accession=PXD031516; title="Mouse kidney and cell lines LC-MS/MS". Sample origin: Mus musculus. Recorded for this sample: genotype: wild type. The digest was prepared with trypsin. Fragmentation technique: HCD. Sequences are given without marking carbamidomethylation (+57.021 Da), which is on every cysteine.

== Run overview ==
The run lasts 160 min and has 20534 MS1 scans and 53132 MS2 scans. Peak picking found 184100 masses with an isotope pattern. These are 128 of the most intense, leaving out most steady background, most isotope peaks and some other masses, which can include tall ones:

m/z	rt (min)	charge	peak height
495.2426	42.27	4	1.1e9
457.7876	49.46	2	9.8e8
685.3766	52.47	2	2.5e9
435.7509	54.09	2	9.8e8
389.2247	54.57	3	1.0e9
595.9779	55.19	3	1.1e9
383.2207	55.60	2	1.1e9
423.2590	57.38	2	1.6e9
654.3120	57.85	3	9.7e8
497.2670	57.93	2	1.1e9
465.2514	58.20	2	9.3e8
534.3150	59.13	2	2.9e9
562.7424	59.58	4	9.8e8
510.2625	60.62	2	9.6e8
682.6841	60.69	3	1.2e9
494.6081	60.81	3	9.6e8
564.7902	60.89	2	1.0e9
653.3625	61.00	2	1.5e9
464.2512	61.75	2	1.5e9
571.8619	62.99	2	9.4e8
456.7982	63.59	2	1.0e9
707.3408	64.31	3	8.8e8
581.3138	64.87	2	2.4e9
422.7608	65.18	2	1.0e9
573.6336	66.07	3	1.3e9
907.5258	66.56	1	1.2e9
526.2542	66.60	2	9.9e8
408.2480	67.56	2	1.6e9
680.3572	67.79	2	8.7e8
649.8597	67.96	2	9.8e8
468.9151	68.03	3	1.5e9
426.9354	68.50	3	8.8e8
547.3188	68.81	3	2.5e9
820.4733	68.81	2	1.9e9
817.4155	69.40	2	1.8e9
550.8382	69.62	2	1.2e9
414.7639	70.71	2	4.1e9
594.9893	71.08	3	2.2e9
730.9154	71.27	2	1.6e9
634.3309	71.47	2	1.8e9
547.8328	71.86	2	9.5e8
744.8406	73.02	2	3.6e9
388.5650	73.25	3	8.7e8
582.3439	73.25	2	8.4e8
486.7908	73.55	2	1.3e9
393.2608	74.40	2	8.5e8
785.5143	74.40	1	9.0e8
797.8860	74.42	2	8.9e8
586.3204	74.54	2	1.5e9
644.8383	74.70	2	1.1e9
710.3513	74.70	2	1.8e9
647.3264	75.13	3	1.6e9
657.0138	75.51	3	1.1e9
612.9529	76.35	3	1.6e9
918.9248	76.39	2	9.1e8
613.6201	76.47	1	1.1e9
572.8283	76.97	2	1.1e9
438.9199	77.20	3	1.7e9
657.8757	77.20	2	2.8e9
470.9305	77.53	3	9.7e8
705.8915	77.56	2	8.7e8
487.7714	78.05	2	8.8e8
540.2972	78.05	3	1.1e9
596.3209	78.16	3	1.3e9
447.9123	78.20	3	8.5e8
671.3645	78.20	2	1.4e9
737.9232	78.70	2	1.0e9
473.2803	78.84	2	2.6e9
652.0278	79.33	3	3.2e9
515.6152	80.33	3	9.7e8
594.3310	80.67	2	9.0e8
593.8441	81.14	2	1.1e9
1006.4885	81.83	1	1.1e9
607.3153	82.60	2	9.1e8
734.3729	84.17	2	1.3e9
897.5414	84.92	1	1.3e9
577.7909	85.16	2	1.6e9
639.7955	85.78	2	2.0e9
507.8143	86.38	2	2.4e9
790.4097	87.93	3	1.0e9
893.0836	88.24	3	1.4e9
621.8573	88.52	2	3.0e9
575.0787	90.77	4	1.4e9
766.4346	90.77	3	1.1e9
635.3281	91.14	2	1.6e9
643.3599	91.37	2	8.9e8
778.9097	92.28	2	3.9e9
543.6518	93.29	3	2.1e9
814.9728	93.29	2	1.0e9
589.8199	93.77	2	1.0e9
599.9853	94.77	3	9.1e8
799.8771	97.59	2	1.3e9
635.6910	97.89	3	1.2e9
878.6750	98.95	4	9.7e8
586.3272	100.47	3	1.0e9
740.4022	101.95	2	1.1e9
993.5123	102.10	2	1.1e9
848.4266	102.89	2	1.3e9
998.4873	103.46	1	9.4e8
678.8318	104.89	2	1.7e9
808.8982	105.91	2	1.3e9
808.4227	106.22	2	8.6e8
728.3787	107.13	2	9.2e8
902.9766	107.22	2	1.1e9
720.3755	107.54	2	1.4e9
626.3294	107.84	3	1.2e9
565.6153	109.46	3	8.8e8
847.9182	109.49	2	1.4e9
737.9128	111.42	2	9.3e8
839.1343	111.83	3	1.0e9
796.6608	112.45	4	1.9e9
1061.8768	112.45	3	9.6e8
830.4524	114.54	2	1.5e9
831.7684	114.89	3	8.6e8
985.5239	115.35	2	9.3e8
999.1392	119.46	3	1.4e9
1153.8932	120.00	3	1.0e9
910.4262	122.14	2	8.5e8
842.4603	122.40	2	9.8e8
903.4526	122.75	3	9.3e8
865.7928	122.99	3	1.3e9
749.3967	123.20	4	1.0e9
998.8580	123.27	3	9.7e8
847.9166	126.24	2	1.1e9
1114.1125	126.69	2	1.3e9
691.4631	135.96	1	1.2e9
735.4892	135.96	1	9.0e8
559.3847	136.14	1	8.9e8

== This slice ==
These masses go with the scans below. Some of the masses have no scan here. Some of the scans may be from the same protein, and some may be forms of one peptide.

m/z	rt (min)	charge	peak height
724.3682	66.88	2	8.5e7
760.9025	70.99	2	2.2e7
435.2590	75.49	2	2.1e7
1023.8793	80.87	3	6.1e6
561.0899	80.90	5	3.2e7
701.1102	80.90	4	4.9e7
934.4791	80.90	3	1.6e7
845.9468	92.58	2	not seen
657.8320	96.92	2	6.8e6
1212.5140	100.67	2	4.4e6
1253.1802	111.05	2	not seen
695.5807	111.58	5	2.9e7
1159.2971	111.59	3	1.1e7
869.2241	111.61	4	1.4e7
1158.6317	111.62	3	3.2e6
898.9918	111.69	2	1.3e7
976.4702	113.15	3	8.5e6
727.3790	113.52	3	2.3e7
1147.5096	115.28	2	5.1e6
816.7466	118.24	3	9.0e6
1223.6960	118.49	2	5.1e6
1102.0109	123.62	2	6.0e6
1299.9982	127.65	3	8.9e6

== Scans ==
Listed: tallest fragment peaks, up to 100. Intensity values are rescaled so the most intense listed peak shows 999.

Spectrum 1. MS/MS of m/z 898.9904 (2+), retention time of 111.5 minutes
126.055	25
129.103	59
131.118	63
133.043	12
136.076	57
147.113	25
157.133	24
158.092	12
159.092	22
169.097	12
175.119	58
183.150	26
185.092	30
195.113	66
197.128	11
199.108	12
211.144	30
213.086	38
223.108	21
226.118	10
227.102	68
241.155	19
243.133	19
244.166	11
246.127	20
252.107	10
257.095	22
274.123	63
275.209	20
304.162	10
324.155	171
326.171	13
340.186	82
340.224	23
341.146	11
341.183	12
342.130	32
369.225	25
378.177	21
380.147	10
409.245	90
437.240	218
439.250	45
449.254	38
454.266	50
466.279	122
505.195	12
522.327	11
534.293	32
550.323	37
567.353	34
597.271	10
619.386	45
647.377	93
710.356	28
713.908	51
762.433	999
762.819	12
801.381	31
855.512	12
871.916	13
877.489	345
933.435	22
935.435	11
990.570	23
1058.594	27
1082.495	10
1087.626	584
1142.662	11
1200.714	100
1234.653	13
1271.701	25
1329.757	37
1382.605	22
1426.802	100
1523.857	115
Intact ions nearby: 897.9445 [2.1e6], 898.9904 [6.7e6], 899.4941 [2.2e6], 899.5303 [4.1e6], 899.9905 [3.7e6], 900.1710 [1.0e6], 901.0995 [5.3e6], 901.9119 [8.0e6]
Explained peaks: 175.119 -> y1, 369.225 -> y3, 466.279 -> y4, 877.489 -> y9, 439.250 -> y9(2+), 990.570 -> y10, 1087.626 -> y11, 1200.714 -> y12, 1329.757 -> y13, 1426.802 -> y14, 713.908 -> y14(2+), 1523.857 -> y15, 762.433 -> y15(2+), 274.123 -> b2, 597.271 -> b5, 710.356 -> b6, 158.092 -> y1-NH3, 449.254 -> y4-NH3, 246.127 -> a2, 183.150 -> int(LP-CO), 195.113 -> int(PP), 199.108 -> int(PE-CO), 211.144 -> int(LP), 227.102 -> int(PE), 243.133 -> int(EL), 324.155 -> int(PPE), 340.186 -> int(PEL), 437.240 -> int(PPEL), 534.293 -> int(PPELP), 550.323 -> int(PELPI), 647.377 -> int(PPELPI), 133.043 -> imm(C(cam))
Shortlist:
  LCPPELPIPGSGLPPPR: 99%

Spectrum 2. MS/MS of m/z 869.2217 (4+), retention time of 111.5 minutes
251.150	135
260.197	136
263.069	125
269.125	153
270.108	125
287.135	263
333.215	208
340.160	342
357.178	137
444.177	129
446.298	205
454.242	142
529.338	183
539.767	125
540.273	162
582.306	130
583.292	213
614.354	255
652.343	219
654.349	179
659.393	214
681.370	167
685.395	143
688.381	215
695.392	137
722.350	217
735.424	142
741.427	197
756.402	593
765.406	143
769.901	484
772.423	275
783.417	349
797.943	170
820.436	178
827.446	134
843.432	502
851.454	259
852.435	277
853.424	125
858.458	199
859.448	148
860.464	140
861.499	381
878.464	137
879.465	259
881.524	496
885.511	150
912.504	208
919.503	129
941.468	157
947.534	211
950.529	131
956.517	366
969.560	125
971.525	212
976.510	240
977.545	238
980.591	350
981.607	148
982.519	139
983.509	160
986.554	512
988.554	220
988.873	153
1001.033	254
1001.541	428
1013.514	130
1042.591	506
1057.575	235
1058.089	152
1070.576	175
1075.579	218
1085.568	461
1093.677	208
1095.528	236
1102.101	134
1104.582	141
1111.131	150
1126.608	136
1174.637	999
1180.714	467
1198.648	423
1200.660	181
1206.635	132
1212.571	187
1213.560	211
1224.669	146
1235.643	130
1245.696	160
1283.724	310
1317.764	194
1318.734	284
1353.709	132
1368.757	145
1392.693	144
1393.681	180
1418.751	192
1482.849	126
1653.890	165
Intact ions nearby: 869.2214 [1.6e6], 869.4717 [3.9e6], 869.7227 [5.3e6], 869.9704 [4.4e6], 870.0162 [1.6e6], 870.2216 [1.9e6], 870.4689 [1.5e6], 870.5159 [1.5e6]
Explained peaks: 333.215 -> y3, 446.298 -> y4, 881.524 -> y8, 980.591 -> y9, 1093.677 -> y10, 1180.714 -> y11, 1317.764 -> y12, 659.393 -> y12(2+), 1042.591 -> y19(2+), 695.392 -> y19(3+), 1111.131 -> y20(2+), 912.504 -> y26(3+), 287.135 -> b3, 765.406 -> b22(3+), 1102.101 -> y20-H2O(2+), 269.125 -> b3-H2O, 270.108 -> b3-NH3, 722.350 -> b7-NH3, 1235.643 -> b13-H2O, 1013.514 -> b20-H2O(2+), 340.160 -> int(PQN)
Shortlist:
  QASPQNLGSSGLLHPQMSPLLHSLVGQHILSVK: 90%
Further peaks fit a co-eluting peptide: LSPGWLELSPGGQLER, 2+, precursor 869.96. Ions: 756.402 -> y7, 843.432 -> y8, 956.517 -> y9, 1085.568 -> y10, 1198.648 -> y11

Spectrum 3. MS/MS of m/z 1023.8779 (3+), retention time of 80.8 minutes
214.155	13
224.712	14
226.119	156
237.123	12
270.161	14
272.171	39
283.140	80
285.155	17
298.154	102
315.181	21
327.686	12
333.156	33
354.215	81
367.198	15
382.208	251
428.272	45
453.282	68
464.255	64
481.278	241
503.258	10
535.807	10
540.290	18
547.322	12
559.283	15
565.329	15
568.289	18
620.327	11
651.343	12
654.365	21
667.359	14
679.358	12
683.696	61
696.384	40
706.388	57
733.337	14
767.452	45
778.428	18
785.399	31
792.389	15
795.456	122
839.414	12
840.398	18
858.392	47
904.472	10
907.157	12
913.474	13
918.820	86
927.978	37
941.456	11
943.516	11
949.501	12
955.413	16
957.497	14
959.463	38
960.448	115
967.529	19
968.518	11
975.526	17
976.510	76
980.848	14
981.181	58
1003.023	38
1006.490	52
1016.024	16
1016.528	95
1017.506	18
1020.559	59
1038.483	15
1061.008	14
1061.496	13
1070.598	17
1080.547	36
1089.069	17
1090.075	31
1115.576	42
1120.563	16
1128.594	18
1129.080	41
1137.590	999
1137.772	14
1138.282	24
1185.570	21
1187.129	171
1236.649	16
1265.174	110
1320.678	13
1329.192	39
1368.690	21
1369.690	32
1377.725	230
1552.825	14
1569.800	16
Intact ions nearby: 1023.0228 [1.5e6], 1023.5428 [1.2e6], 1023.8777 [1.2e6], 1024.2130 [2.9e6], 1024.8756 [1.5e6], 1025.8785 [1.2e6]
Explained peaks: 272.171 -> y2, 428.272 -> y3, 654.365 -> y5, 327.686 -> y5(2+), 957.497 -> y8, 1070.598 -> y9, 535.807 -> y9(2+), 1569.800 -> y14, 927.978 -> y17(2+), 976.510 -> y18(2+), 1089.069 -> y20(2+), 1137.590 -> y21(2+), 1187.129 -> y22(2+), 1236.649 -> y23(2+), 1265.174 -> y24(2+), 1329.192 -> y25(2+), 1377.725 -> y26(2+), 918.820 -> y26(3+), 980.848 -> y27(3+), 315.181 -> b2, 540.290 -> b4, 696.384 -> b6, 795.456 -> b7, 1020.559 -> b9, 270.161 -> y4-H2O(2+), 1552.825 -> y14-NH3, 1016.024 -> y19-H2O(2+), 1016.528 -> y19-NH3(2+), 1080.547 -> y20-NH3(2+), 1128.594 -> y21-H2O(2+), 1129.080 -> y21-NH3(2+), 1320.678 -> y25-NH3(2+), 298.154 -> b2-NH3, 679.358 -> b6-NH3, 778.428 -> b7-NH3, 767.452 -> a7, 226.119 -> int(PQ), 283.140 -> int(PQG), 285.155 -> int(QGV), 382.208 -> int(PQGV), 481.278 -> int(PQGVV), 981.181 -> y27(3+) isotope
Shortlist:
  KWPQGVVPQPPPSTPATTEITTTPERPR as its M+1 isotope: 98%

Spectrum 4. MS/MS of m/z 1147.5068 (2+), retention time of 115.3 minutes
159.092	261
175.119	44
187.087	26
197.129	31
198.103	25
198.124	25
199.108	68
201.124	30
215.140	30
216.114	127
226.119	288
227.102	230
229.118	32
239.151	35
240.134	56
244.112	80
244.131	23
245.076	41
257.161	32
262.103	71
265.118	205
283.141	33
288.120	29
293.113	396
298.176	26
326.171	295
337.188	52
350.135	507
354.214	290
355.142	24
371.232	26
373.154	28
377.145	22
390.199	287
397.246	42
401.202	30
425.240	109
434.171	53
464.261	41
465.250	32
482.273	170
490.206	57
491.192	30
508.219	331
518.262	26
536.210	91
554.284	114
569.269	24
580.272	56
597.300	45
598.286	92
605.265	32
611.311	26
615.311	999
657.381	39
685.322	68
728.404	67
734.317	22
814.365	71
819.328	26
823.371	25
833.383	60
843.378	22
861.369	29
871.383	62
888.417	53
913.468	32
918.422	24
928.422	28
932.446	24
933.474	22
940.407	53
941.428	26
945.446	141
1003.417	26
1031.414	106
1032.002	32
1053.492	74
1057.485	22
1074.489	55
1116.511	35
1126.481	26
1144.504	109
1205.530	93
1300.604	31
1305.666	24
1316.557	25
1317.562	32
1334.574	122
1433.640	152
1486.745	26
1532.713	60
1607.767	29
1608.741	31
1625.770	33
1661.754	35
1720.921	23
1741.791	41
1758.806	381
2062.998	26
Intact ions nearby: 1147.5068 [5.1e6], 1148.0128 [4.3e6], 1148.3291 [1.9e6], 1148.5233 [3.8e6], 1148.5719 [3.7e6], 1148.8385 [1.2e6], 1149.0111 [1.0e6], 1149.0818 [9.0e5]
Explained peaks: 262.103 -> y2, 390.199 -> y3, 518.262 -> y4, 615.311 -> y5, 888.417 -> y7, 945.446 -> y8, 1074.489 -> y9, 1205.530 -> y10, 1334.574 -> y11, 1433.640 -> y12, 1532.713 -> y13, 1661.754 -> y14, 1758.806 -> y15, 293.113 -> b2, 350.135 -> b3, 536.210 -> b4, 245.076 -> y2-NH3, 597.300 -> y5-H2O, 598.286 -> y5-NH3, 928.422 -> y8-NH3, 1316.557 -> y11-H2O, 1741.791 -> y15-NH3, 265.118 -> a2, 508.219 -> a4, 198.124 -> int(PQ-CO), 199.108 -> int(PE-CO), 201.124 -> int(EV-CO), 226.119 -> int(PQ), 227.102 -> int(PE), 229.118 -> int(EV), 257.161 -> int(QK), 326.171 -> int(PEV), 354.214 -> int(PQK), 425.240 -> int(PEVV), 482.273 -> int(PQKQ), 554.284 -> int(PEVVE), 685.322 -> int(PEVVEM), 159.092 -> imm(W), 1317.562 -> y11-H2O isotope
Shortlist:
  YEGWPEVVEMEGCIPQKQD: 99%

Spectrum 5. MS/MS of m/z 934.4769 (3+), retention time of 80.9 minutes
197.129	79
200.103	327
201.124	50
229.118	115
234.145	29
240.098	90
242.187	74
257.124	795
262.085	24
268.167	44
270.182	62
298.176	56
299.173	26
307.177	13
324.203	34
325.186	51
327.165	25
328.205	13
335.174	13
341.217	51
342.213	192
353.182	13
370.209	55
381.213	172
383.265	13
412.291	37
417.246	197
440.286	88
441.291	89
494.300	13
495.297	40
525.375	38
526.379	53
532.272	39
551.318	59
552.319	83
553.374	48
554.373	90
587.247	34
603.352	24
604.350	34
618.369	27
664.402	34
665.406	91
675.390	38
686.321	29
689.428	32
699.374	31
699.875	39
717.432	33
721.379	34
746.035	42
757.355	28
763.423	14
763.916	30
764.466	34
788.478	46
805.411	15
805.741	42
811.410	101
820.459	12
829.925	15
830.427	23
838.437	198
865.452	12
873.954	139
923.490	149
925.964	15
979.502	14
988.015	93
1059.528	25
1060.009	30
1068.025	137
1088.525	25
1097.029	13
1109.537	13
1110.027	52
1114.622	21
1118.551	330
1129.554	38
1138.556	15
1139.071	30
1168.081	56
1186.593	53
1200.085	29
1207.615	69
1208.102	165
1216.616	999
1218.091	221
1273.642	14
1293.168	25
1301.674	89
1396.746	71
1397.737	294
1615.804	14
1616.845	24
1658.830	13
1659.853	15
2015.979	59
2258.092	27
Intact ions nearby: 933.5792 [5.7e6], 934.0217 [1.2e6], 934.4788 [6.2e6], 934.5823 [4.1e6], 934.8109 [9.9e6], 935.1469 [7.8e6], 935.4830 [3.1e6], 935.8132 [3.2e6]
Explained peaks: 417.246 -> y3, 532.272 -> y4, 721.379 -> y11(2+), 838.437 -> y13(2+), 873.954 -> y14(2+), 923.490 -> y15(2+), 988.015 -> y16(2+), 1068.025 -> y17(2+), 1118.551 -> y18(2+), 1168.081 -> y19(2+), 1216.616 -> y20(2+), 1301.674 -> y22(2+), 200.103 -> b2, 257.124 -> b3, 370.209 -> b4, 1658.830 -> y13-NH3, 829.925 -> y13-NH3(2+), 865.452 -> y14-NH3(2+), 979.502 -> y16-NH3(2+), 1110.027 -> y18-NH3(2+), 1207.615 -> y20-H2O(2+), 1208.102 -> y20-NH3(2+), 240.098 -> b3-NH3, 353.182 -> b4-NH3, 1109.537 -> b11-NH3, 342.213 -> a4, 197.129 -> int(PV), 201.124 -> int(VT), 229.118 -> int(EV), 262.085 -> int(TC), 268.167 -> int(GLP), 298.176 -> int(PVT), 299.173 -> int(QGL), 587.247 -> int(PVTCE), 686.321 -> int(PVTCEV), 830.427 -> y13-NH3(2+) isotope
Shortlist:
  AQGLPVTCEVAPHHLFLNREDLER: 99%

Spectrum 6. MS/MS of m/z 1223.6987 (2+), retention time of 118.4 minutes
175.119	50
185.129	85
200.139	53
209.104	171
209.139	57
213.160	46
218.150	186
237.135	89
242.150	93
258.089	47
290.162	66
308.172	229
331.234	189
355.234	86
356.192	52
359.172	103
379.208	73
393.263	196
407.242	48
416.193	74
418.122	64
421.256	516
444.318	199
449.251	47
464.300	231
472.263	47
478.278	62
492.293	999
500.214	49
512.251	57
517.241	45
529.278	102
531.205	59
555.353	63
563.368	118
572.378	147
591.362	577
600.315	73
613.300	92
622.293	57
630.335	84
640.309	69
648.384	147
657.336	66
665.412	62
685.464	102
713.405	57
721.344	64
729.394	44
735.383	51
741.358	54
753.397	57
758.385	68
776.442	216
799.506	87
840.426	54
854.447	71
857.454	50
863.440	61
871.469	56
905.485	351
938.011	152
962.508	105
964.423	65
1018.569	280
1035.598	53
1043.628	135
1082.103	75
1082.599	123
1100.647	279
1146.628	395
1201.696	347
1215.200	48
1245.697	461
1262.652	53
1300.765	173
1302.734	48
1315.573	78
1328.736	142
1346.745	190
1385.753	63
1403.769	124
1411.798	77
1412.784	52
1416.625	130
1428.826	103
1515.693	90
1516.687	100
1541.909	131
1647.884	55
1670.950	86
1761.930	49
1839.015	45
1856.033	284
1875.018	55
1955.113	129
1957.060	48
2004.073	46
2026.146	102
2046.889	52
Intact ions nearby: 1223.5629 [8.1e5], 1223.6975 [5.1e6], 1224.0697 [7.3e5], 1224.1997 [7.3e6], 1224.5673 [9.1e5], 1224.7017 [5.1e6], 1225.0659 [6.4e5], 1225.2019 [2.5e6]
Explained peaks: 218.150 -> y2, 331.234 -> y3, 444.318 -> y4, 572.378 -> y5, 685.464 -> y6, 799.506 -> y7, 1043.628 -> y9, 1100.647 -> y10, 1201.696 -> y11, 1300.765 -> y12, 1428.826 -> y13, 1541.909 -> y14, 1670.950 -> y15, 1856.033 -> y17, 1955.113 -> y18, 2026.146 -> y19, 1082.103 -> y20(2+), 185.129 -> b2, 421.256 -> b4, 492.293 -> b5, 591.362 -> b6, 648.384 -> b7, 776.442 -> b8, 905.485 -> b9, 1018.569 -> b10, 1146.628 -> b11, 1245.697 -> b12, 1346.745 -> b13, 1403.769 -> b14, 1647.884 -> b16, 1761.930 -> b17, 1875.018 -> b18, 938.011 -> b18(2+), 200.139 -> y2-H2O, 555.353 -> y5-NH3, 1411.798 -> y13-NH3, 1839.015 -> y17-NH3, 1328.736 -> b13-H2O, 1385.753 -> b14-H2O, 393.263 -> a4, 464.300 -> a5, 563.368 -> a6, 209.104 -> int(HA), 209.139 -> int(VH-CO), 213.160 -> int(IV), 237.135 -> int(VH), 242.150 -> int(LQ), 308.172 -> int(VHA), 355.234 -> int(LQL), 356.192 -> int(NLQ), 359.172 -> int(PFN), 407.242 -> int(VHAV), 416.193 -> int(GPFN), 600.315 -> int(PFNLQ), 1082.599 -> y20(2+) isotope
Shortlist:
  AIVHAVGQELQVTGPFNLQLIAK: 99%

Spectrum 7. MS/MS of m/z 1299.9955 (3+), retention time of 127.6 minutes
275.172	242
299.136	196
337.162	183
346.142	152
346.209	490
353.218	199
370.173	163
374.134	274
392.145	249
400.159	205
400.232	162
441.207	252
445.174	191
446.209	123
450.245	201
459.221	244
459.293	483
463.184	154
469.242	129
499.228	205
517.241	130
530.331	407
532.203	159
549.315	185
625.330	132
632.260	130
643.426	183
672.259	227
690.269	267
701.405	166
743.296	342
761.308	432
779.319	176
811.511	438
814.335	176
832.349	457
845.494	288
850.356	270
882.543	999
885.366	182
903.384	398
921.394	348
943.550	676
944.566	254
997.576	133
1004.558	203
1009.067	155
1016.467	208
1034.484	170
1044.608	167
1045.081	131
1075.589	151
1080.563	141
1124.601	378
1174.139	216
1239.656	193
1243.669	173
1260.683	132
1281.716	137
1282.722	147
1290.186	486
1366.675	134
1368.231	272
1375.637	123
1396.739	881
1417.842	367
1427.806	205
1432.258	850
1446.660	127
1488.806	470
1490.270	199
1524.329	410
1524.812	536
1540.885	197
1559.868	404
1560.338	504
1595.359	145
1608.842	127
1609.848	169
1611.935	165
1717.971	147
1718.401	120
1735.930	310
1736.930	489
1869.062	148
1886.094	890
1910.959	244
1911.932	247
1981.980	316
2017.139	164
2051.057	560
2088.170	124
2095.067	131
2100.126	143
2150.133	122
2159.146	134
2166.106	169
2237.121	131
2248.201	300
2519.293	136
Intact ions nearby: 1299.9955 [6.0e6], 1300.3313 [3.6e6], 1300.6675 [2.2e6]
Explained peaks: 275.172 -> y2, 346.209 -> y3, 459.293 -> y4, 530.331 -> y5, 811.511 -> y8, 882.543 -> y9, 997.576 -> y10, 1417.842 -> y14, 1886.094 -> y18, 943.550 -> y18(2+), 2017.139 -> y19, 1009.067 -> y19(2+), 2088.170 -> y20, 2248.201 -> y21, 1124.601 -> y21(2+), 1174.139 -> y22(2+), 1239.656 -> y23(2+), 1290.186 -> y24(2+), 1368.231 -> y26(2+), 1396.739 -> y27(2+), 1432.258 -> y28(2+), 1488.806 -> y29(2+), 1524.329 -> y30(2+), 1595.359 -> y32(2+), 392.145 -> b3, 463.184 -> b4, 779.319 -> b8, 850.356 -> b9, 921.394 -> b10, 1034.484 -> b11, 1869.062 -> y18-NH3, 374.134 -> b3-H2O, 445.174 -> b4-H2O, 532.203 -> b5-H2O, 690.269 -> b7-H2O, 761.308 -> b8-H2O, 832.349 -> b9-H2O, 903.384 -> b10-H2O, 1016.467 -> b11-H2O, 353.218 -> int(APAL)
Shortlist:
  EDFASGTAAALAGGVTMVCAMPNTRPPIIDAPALALAQK as its M+1 isotope: 99%

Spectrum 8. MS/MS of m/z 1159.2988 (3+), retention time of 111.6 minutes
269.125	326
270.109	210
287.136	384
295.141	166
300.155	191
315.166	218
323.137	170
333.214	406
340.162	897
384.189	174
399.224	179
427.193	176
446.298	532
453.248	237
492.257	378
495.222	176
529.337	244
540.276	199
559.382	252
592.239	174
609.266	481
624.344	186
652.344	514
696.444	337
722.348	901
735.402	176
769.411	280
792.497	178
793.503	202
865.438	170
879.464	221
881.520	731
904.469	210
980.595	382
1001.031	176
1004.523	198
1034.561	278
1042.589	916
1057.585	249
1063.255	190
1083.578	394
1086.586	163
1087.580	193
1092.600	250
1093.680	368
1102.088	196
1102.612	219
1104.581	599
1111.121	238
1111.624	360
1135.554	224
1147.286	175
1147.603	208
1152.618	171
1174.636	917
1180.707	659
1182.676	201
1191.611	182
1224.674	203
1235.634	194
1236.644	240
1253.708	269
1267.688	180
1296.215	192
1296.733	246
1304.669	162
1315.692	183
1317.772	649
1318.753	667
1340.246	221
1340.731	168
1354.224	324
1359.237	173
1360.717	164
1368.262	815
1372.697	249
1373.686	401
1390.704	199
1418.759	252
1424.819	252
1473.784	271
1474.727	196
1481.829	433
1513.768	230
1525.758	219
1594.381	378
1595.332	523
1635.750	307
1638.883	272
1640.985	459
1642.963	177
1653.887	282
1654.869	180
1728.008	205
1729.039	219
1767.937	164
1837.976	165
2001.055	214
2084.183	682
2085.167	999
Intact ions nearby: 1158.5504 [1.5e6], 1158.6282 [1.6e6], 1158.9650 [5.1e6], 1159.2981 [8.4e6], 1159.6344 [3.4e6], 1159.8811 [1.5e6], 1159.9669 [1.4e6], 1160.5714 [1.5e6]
Explained peaks: 333.214 -> y3, 446.298 -> y4, 559.382 -> y5, 696.444 -> y6, 881.520 -> y8, 980.595 -> y9, 1093.680 -> y10, 1180.707 -> y11, 1317.772 -> y12, 1640.985 -> y15, 1728.008 -> y16, 2084.183 -> y19, 1042.589 -> y19(2+), 1111.121 -> y20(2+), 1296.215 -> y24(2+), 1368.262 -> y26(2+), 1424.819 -> y27(2+), 1481.829 -> y28(2+), 1594.381 -> y30(2+), 1063.255 -> y30(3+), 287.136 -> b3, 384.189 -> b4, 1390.704 -> b14, 1147.603 -> b22(2+), 1102.612 -> y20-NH3(2+), 1359.237 -> y26-H2O(2+), 269.125 -> b3-H2O, 270.109 -> b3-NH3, 495.222 -> b5-NH3, 609.266 -> b6-NH3, 722.348 -> b7-NH3, 1235.634 -> b13-H2O, 1236.644 -> b13-NH3, 1372.697 -> b14-H2O, 1373.686 -> b14-NH3, 1152.618 -> precursor-H2O(3+), 340.162 -> int(PQN), 427.193 -> int(SPQN), 453.248 -> int(PQNL), 1111.624 -> y20(2+) isotope
Shortlist:
  QASPQNLGSSGLLHPQMSPLLHSLVGQHILSVK as its M+2 isotope: 99%

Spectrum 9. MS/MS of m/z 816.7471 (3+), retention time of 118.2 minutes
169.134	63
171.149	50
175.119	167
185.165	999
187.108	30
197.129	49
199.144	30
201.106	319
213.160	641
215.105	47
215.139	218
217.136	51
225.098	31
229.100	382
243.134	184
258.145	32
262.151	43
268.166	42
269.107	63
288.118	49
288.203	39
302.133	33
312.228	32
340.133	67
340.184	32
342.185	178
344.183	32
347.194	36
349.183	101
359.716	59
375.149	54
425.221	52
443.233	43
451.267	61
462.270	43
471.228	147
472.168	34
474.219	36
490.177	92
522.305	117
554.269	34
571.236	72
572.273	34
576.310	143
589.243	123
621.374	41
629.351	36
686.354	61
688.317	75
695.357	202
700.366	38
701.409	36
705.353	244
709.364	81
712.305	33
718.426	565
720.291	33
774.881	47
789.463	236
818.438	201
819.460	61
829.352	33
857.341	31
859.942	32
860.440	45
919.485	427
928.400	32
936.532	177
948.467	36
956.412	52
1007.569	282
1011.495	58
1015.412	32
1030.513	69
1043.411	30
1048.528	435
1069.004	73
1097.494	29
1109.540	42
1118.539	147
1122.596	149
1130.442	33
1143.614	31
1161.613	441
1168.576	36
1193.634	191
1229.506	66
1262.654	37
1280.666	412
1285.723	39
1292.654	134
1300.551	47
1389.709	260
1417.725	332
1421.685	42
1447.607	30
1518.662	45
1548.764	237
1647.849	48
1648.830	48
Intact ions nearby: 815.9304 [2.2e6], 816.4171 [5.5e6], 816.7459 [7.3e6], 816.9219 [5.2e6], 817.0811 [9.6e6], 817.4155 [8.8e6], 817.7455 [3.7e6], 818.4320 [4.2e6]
Explained peaks: 175.119 -> y1, 288.203 -> y2, 451.267 -> y3, 522.305 -> y4, 621.374 -> y5, 718.426 -> y6, 359.716 -> y6(2+), 789.463 -> y7, 936.532 -> y8, 1007.569 -> y9, 1122.596 -> y10, 1193.634 -> y11, 1280.666 -> y12, 1417.725 -> y13, 709.364 -> y13(2+), 1548.764 -> y14, 774.881 -> y14(2+), 859.942 -> y16(2+), 1011.495 -> y19(2+), 1069.004 -> y20(2+), 1118.539 -> y21(2+), 213.160 -> b2, 312.228 -> b3, 1168.576 -> b11, 1262.654 -> y12-H2O, 700.366 -> y13-H2O(2+), 1109.540 -> y21-H2O(2+), 185.165 -> a2, 169.134 -> int(PV-CO), 171.149 -> int(VV-CO), 187.108 -> int(VD-CO), 197.129 -> int(PV), 199.144 -> int(VV), 215.105 -> int(VD), 225.098 -> int(HS), 268.166 -> int(APV), 269.107 -> int(MH), 288.118 -> int(SEA), 302.133 -> int(VDS), 375.149 -> int(SSEA), 860.440 -> y16(2+) isotope
Shortlist:
  IVVDSSEAVMHSADAFAPVAYLR: 99%

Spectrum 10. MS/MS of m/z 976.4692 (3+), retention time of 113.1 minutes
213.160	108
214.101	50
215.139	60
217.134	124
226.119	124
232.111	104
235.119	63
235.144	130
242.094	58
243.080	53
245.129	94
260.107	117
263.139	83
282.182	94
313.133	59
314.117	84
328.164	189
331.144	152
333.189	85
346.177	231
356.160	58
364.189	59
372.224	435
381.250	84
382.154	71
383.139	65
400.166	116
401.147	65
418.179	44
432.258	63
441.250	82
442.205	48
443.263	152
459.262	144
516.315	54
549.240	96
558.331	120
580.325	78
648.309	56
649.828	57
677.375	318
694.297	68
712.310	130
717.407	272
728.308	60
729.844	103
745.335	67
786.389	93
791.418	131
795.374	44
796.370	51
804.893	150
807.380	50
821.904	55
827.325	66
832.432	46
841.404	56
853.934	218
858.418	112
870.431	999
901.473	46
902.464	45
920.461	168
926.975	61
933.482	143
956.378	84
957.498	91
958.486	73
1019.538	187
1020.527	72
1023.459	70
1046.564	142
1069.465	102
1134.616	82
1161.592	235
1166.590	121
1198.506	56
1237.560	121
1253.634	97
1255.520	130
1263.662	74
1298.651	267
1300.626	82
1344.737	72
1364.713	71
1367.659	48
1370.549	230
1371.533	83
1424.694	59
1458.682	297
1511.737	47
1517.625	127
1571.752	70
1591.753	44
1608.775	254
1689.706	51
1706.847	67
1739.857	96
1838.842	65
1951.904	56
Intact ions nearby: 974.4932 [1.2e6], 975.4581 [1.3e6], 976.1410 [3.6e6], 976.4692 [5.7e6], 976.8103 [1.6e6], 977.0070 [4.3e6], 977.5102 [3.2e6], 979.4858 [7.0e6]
Explained peaks: 372.224 -> y3, 443.263 -> y4, 580.325 -> y5, 677.375 -> y6, 791.418 -> y7, 920.461 -> y8, 1019.538 -> y9, 1166.590 -> y10, 1253.634 -> y11, 1367.659 -> y12, 1424.694 -> y13, 1511.737 -> y14, 1608.775 -> y15, 804.893 -> y15(2+), 1838.842 -> y17, 1951.904 -> y18, 1298.651 -> y24(2+), 260.107 -> b2, 331.144 -> b3, 418.179 -> b4, 902.464 -> y8-H2O, 1591.753 -> y15-NH3, 796.370 -> y15-NH3(2+), 242.094 -> b2-H2O, 243.080 -> b2-NH3, 313.133 -> b3-H2O, 314.117 -> b3-NH3, 400.166 -> b4-H2O, 401.147 -> b4-NH3, 745.335 -> b7-H2O, 858.418 -> b8-H2O, 957.498 -> b9-H2O, 958.486 -> b9-NH3, 1300.626 -> b12-H2O, 232.111 -> a2, 328.164 -> int(PFT-H2O), 346.177 -> int(PFT), 356.160 -> int(PSGN), 459.262 -> int(PFTL), 558.331 -> int(PFTLV)
Shortlist:
  QMASPFTLVIDDPSGNSFVENPHAPQK as its M+1 isotope: 90%

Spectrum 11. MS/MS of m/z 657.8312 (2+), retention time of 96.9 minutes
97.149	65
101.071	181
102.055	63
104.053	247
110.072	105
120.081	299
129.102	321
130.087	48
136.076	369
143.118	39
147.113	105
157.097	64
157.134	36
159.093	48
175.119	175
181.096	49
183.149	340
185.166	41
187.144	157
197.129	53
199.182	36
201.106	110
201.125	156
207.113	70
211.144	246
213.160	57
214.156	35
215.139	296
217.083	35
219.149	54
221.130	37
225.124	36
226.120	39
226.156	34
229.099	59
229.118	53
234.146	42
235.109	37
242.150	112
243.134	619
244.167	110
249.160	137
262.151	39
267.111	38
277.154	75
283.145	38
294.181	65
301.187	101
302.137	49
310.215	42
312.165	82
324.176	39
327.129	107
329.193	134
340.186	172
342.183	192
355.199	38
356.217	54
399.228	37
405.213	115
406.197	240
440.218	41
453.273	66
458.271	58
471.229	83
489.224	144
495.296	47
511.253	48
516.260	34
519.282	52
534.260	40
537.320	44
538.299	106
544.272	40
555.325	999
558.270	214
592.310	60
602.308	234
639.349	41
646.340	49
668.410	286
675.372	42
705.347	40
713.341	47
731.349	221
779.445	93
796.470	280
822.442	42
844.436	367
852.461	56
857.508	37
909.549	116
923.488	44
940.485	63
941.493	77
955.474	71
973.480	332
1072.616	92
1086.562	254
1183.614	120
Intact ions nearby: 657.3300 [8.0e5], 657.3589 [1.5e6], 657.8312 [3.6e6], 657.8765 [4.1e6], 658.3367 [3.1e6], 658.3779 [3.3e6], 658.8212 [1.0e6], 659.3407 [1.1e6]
Explained peaks: 175.119 -> y1, 329.193 -> y3, 489.224 -> y4, 602.308 -> y5, 731.349 -> y6, 844.436 -> y7, 973.480 -> y8, 1086.562 -> y9, 1183.614 -> y10, 592.310 -> y10(2+), 229.099 -> b2, 342.183 -> b3, 471.229 -> b4, 312.165 -> y3-NH3, 955.474 -> y8-H2O, 324.176 -> b3-H2O, 201.106 -> a2, 340.186 -> int(PLE), 356.217 -> int(LEL), 453.273 -> int(PLEL), 102.055 -> imm(E), 104.053 -> imm(M)
Shortlist:
  MPLELELCPGR: 99%

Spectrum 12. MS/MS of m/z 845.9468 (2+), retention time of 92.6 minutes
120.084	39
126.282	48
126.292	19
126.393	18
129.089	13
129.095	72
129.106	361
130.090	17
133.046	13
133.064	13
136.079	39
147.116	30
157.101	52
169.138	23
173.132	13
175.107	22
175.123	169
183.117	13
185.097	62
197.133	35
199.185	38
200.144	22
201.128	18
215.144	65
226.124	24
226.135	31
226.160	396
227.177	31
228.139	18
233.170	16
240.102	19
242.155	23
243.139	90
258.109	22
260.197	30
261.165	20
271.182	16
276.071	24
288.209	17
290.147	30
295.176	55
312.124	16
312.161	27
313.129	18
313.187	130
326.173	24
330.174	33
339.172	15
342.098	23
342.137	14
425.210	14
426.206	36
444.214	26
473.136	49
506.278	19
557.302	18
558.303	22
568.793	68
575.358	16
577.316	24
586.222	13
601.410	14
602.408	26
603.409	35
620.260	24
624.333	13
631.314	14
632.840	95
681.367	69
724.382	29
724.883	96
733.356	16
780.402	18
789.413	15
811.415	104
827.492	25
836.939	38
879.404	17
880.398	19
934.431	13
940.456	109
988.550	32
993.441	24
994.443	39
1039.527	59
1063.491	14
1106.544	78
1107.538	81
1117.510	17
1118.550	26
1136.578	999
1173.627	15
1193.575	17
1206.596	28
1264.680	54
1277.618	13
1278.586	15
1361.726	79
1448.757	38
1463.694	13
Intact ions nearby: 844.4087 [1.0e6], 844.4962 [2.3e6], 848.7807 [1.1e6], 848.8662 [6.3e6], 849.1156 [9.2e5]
Explained peaks: 506.278 -> y4, 577.316 -> y5, 724.382 -> y6, 811.415 -> y7, 940.456 -> y8, 1039.527 -> y9, 1136.578 -> y10, 568.793 -> y10(2+), 1264.680 -> y11, 632.840 -> y11(2+), 1361.726 -> y12, 681.367 -> y12(2+), 1448.757 -> y13, 724.883 -> y13(2+), 624.333 -> y11-NH3(2+), 780.402 -> y14-H2O(2+), 836.939 -> precursor-H2O(2+), 295.176 -> int(SPK-H2O), 313.187 -> int(SPK), 326.173 -> int(PVE), 631.314 -> int(PVESFA)
Shortlist:
  LESPKPVESFASMLR: 99%

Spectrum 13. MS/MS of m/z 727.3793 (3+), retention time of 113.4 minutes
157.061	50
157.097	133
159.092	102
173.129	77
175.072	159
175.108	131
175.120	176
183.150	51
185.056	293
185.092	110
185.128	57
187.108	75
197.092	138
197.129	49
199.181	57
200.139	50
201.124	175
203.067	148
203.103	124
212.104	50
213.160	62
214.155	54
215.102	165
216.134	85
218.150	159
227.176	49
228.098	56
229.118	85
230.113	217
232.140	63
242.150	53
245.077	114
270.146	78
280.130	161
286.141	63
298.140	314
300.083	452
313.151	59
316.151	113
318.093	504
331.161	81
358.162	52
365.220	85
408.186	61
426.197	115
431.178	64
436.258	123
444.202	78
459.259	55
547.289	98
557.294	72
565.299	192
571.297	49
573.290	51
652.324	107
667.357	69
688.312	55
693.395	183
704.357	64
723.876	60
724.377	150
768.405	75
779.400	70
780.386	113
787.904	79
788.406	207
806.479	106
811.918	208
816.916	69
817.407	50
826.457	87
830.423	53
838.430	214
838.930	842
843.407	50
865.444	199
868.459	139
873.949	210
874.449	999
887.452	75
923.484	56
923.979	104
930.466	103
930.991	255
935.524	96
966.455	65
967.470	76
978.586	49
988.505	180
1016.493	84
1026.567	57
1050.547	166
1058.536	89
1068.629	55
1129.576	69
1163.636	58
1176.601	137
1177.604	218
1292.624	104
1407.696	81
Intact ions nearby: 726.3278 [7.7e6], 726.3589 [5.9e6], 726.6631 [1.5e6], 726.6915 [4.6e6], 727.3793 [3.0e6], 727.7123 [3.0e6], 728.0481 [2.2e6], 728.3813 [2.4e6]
Explained peaks: nothing assigned
Shortlist: none found

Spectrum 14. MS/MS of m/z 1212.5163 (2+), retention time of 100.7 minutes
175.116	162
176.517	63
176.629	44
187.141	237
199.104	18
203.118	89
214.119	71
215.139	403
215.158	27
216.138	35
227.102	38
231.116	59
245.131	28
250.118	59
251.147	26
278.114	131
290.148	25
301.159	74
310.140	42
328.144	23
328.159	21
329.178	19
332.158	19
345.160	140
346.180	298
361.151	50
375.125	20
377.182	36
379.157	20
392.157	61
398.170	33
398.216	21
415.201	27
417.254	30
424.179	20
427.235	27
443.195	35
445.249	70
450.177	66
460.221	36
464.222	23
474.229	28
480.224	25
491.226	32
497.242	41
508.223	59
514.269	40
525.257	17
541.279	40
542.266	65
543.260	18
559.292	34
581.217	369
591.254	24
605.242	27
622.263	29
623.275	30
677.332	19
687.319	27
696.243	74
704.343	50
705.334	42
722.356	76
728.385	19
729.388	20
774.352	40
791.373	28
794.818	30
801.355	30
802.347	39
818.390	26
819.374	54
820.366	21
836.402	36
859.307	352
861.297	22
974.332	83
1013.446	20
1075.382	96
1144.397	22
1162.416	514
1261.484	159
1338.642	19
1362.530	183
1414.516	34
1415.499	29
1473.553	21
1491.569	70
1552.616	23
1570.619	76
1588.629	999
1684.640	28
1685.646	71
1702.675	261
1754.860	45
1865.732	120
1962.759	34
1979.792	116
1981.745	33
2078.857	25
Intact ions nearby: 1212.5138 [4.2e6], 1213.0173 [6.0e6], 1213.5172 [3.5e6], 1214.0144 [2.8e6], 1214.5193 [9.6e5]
Explained peaks: 290.148 -> y2, 450.177 -> y3, 581.217 -> y4, 696.243 -> y5, 859.307 -> y6, 974.332 -> y7, 1075.382 -> y8, 1162.416 -> y9, 1261.484 -> y10, 1362.530 -> y11, 1491.569 -> y12, 1588.629 -> y13, 794.818 -> y13(2+), 1702.675 -> y14, 1865.732 -> y15, 1979.792 -> y16, 2078.857 -> y17, 215.139 -> b2, 346.180 -> b3, 445.249 -> b4, 559.292 -> b5, 722.356 -> b6, 836.402 -> b7, 1144.397 -> y9-H2O, 1473.553 -> y12-H2O, 1570.619 -> y13-H2O, 1685.646 -> y14-NH3, 1962.759 -> y16-NH3, 427.235 -> b4-H2O, 541.279 -> b5-H2O, 542.266 -> b5-NH3, 704.343 -> b6-H2O, 705.334 -> b6-NH3, 818.390 -> b7-H2O, 819.374 -> b7-NH3, 417.254 -> a4, 214.119 -> int(VN), 227.102 -> int(PE), 231.116 -> int(MV), 245.131 -> int(IM), 250.118 -> int(NY-CO), 278.114 -> int(NY), 345.160 -> int(MVN), 377.182 -> int(VNY), 392.157 -> int(NYN), 491.226 -> int(VNYN), 508.223 -> int(MVNY)
Shortlist:
  TIMVNYNPETVSTDYDMCDR: 99%

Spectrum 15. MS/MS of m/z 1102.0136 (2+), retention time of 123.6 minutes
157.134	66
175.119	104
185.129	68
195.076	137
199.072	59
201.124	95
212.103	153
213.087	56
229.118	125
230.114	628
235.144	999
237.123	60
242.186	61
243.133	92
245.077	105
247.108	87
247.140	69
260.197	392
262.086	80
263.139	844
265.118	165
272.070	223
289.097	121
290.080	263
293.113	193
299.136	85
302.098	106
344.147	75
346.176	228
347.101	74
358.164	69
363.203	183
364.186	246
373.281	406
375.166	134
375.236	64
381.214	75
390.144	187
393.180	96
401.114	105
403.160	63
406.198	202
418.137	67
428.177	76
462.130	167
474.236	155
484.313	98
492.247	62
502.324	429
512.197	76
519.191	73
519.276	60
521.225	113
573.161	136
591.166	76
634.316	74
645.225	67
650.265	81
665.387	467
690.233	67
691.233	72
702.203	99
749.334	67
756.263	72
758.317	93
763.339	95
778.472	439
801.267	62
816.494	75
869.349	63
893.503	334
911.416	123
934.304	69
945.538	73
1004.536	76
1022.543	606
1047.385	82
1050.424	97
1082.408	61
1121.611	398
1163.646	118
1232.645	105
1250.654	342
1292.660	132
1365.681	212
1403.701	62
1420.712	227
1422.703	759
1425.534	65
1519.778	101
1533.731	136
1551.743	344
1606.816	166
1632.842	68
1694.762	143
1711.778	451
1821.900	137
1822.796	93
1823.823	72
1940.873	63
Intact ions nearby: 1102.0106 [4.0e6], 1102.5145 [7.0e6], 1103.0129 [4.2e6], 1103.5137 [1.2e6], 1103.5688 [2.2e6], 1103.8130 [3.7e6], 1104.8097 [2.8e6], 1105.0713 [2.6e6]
Explained peaks: 260.197 -> y2, 373.281 -> y3, 502.324 -> y4, 665.387 -> y5, 778.472 -> y6, 893.503 -> y7, 1022.543 -> y8, 1121.611 -> y9, 1250.654 -> y10, 1365.681 -> y11, 1422.703 -> y12, 1551.743 -> y13, 1711.778 -> y14, 1940.873 -> y16, 263.139 -> b2, 364.186 -> b3, 492.247 -> b4, 1082.408 -> b9, 242.186 -> y2-H2O, 484.313 -> y4-H2O, 1004.536 -> y8-H2O, 1232.645 -> y10-H2O, 1533.731 -> y13-H2O, 1694.762 -> y14-NH3, 1822.796 -> y15-NH3, 911.416 -> y15-H2O(2+), 346.176 -> b3-H2O, 474.236 -> b4-H2O, 235.144 -> a2, 201.124 -> int(EV-CO), 212.103 -> int(TQ-H2O), 229.118 -> int(EV), 230.114 -> int(TQ), 237.123 -> int(YT-CO), 243.133 -> int(EL), 245.077 -> int(DE), 247.108 -> int(YT-H2O), 262.086 -> int(CE-CO), 265.118 -> int(YT), 272.070 -> int(CE-H2O), 289.097 -> int(QC), 290.080 -> int(CE), 293.113 -> int(YE), 302.098 -> int(EGD), 344.147 -> int(DEV), 347.101 -> int(CEG), 358.164 -> int(EVE), 375.166 -> int(YTQ-H2O), 390.144 -> int(TQC), 393.180 -> int(YTQ), 406.198 -> int(LYE), 418.137 -> int(QCE), 462.130 -> int(CEGD), 519.191 -> int(TQCE), 521.225 -> int(EDLY)
Shortlist:
  VYTQCEGDEVEDLYELLK: 99%

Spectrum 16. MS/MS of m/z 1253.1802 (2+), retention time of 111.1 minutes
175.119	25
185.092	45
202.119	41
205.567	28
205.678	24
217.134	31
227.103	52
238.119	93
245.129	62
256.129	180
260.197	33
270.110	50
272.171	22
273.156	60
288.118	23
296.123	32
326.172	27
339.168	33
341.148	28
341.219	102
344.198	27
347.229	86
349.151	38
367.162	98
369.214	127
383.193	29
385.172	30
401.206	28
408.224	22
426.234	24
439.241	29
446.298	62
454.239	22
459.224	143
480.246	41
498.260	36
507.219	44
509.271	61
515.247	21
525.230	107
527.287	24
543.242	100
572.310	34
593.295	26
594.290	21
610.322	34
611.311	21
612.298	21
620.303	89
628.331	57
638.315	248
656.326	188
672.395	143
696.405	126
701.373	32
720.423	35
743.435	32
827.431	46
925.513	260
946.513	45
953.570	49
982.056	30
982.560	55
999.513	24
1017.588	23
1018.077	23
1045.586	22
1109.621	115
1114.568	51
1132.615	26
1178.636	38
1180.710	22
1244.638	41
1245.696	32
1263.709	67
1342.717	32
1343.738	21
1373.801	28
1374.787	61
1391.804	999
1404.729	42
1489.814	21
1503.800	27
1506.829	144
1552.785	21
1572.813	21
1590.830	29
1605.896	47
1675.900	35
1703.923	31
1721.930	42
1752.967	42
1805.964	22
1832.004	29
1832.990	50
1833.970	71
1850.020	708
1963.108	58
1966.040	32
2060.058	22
Explained peaks: 260.197 -> y2, 347.229 -> y3, 446.298 -> y4, 672.395 -> y6, 743.435 -> y7, 953.570 -> y9, 1180.710 -> y11, 1391.804 -> y13, 696.405 -> y13(2+), 1506.829 -> y14, 1605.896 -> y15, 1752.967 -> y16, 1850.020 -> y17, 925.513 -> y17(2+), 1963.108 -> y18, 982.056 -> y18(2+), 1109.621 -> y21(2+), 288.118 -> b3, 385.172 -> b4, 543.242 -> b6, 656.326 -> b7, 999.513 -> b10, 1552.785 -> b15, 1833.970 -> b18, 2060.058 -> b20, 1373.801 -> y13-H2O, 1374.787 -> y13-NH3, 1489.814 -> y14-NH3, 1832.004 -> y17-H2O, 1832.990 -> y17-NH3, 270.110 -> b3-H2O, 367.162 -> b4-H2O, 525.230 -> b6-H2O, 638.315 -> b7-H2O, 1114.568 -> b22-H2O(2+), 515.247 -> a6, 628.331 -> a7, 1805.964 -> a18, 185.092 -> int(PS), 217.134 -> int(PF-CO), 227.103 -> int(EP), 238.119 -> int(PSA-H2O), 245.129 -> int(PF), 256.129 -> int(PSA), 326.172 -> int(PEV), 344.198 -> int(PFV), 369.214 -> int(PSAL), 439.241 -> int(PNAR), 459.224 -> int(PFVD), 982.560 -> y18(2+) isotope
Shortlist:
  GTEPSALPFVDPNARPLAPEVSIK: 90%

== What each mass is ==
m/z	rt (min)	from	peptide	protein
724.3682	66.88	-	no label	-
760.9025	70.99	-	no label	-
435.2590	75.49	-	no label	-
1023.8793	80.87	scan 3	KWPQGVVPQPPPSTPATTEITTTPERPR as its M+1 isotope	Cad
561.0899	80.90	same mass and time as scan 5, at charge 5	AQGLPVTCEVAPHHLFLNREDLER	Cad
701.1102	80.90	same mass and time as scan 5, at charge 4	AQGLPVTCEVAPHHLFLNREDLER	Cad
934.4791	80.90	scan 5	AQGLPVTCEVAPHHLFLNREDLER	Cad
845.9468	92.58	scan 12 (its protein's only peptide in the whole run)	LESPKPVESFASMLR	Mrps28 (rests on one peptide)
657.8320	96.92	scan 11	MPLELELCPGR	Nans
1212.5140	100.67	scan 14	TIMVNYNPETVSTDYDMCDR	Cad
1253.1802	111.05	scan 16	GTEPSALPFVDPNARPLAPEVSIK	Cad
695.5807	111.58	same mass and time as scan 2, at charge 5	QASPQNLGSSGLLHPQMSPLLHSLVGQHILSVK	Cad
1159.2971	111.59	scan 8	QASPQNLGSSGLLHPQMSPLLHSLVGQHILSVK as its M+2 isotope	Cad
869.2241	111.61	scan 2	QASPQNLGSSGLLHPQMSPLLHSLVGQHILSVK	Cad
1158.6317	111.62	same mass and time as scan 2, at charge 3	QASPQNLGSSGLLHPQMSPLLHSLVGQHILSVK	Cad
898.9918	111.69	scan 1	LCPPELPIPGSGLPPPR	Cad
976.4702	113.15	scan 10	QMASPFTLVIDDPSGNSFVENPHAPQK as its M+1 isotope	Zpr1
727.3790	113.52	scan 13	no label	-
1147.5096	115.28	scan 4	YEGWPEVVEMEGCIPQKQD	Fam3c
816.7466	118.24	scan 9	IVVDSSEAVMHSADAFAPVAYLR	Dph6
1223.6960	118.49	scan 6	AIVHAVGQELQVTGPFNLQLIAK	Cad
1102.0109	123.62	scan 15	VYTQCEGDEVEDLYELLK	Dph6
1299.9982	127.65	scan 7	EDFASGTAAALAGGVTMVCAMPNTRPPIIDAPALALAQK as its M+1 isotope	Cad

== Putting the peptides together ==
- Scans 1, 2, 3, 5, 6, 7, 8, 14 and 16: 8 peptides of Multifunctional protein CAD (Cad, B2RQC6). These scans cover residues 142-165, 378-394, 969-988, 1184-1206, 1483-1521, 1629-1652, 1811-1838 and 1898-1930 of its 2225 residues.
- Scans 9 and 15: 2 peptides of Diphthine--ammonia ligase (Dph6, Q9CQ28). These scans cover residues 84-101 and 219-241 of its 267 residues.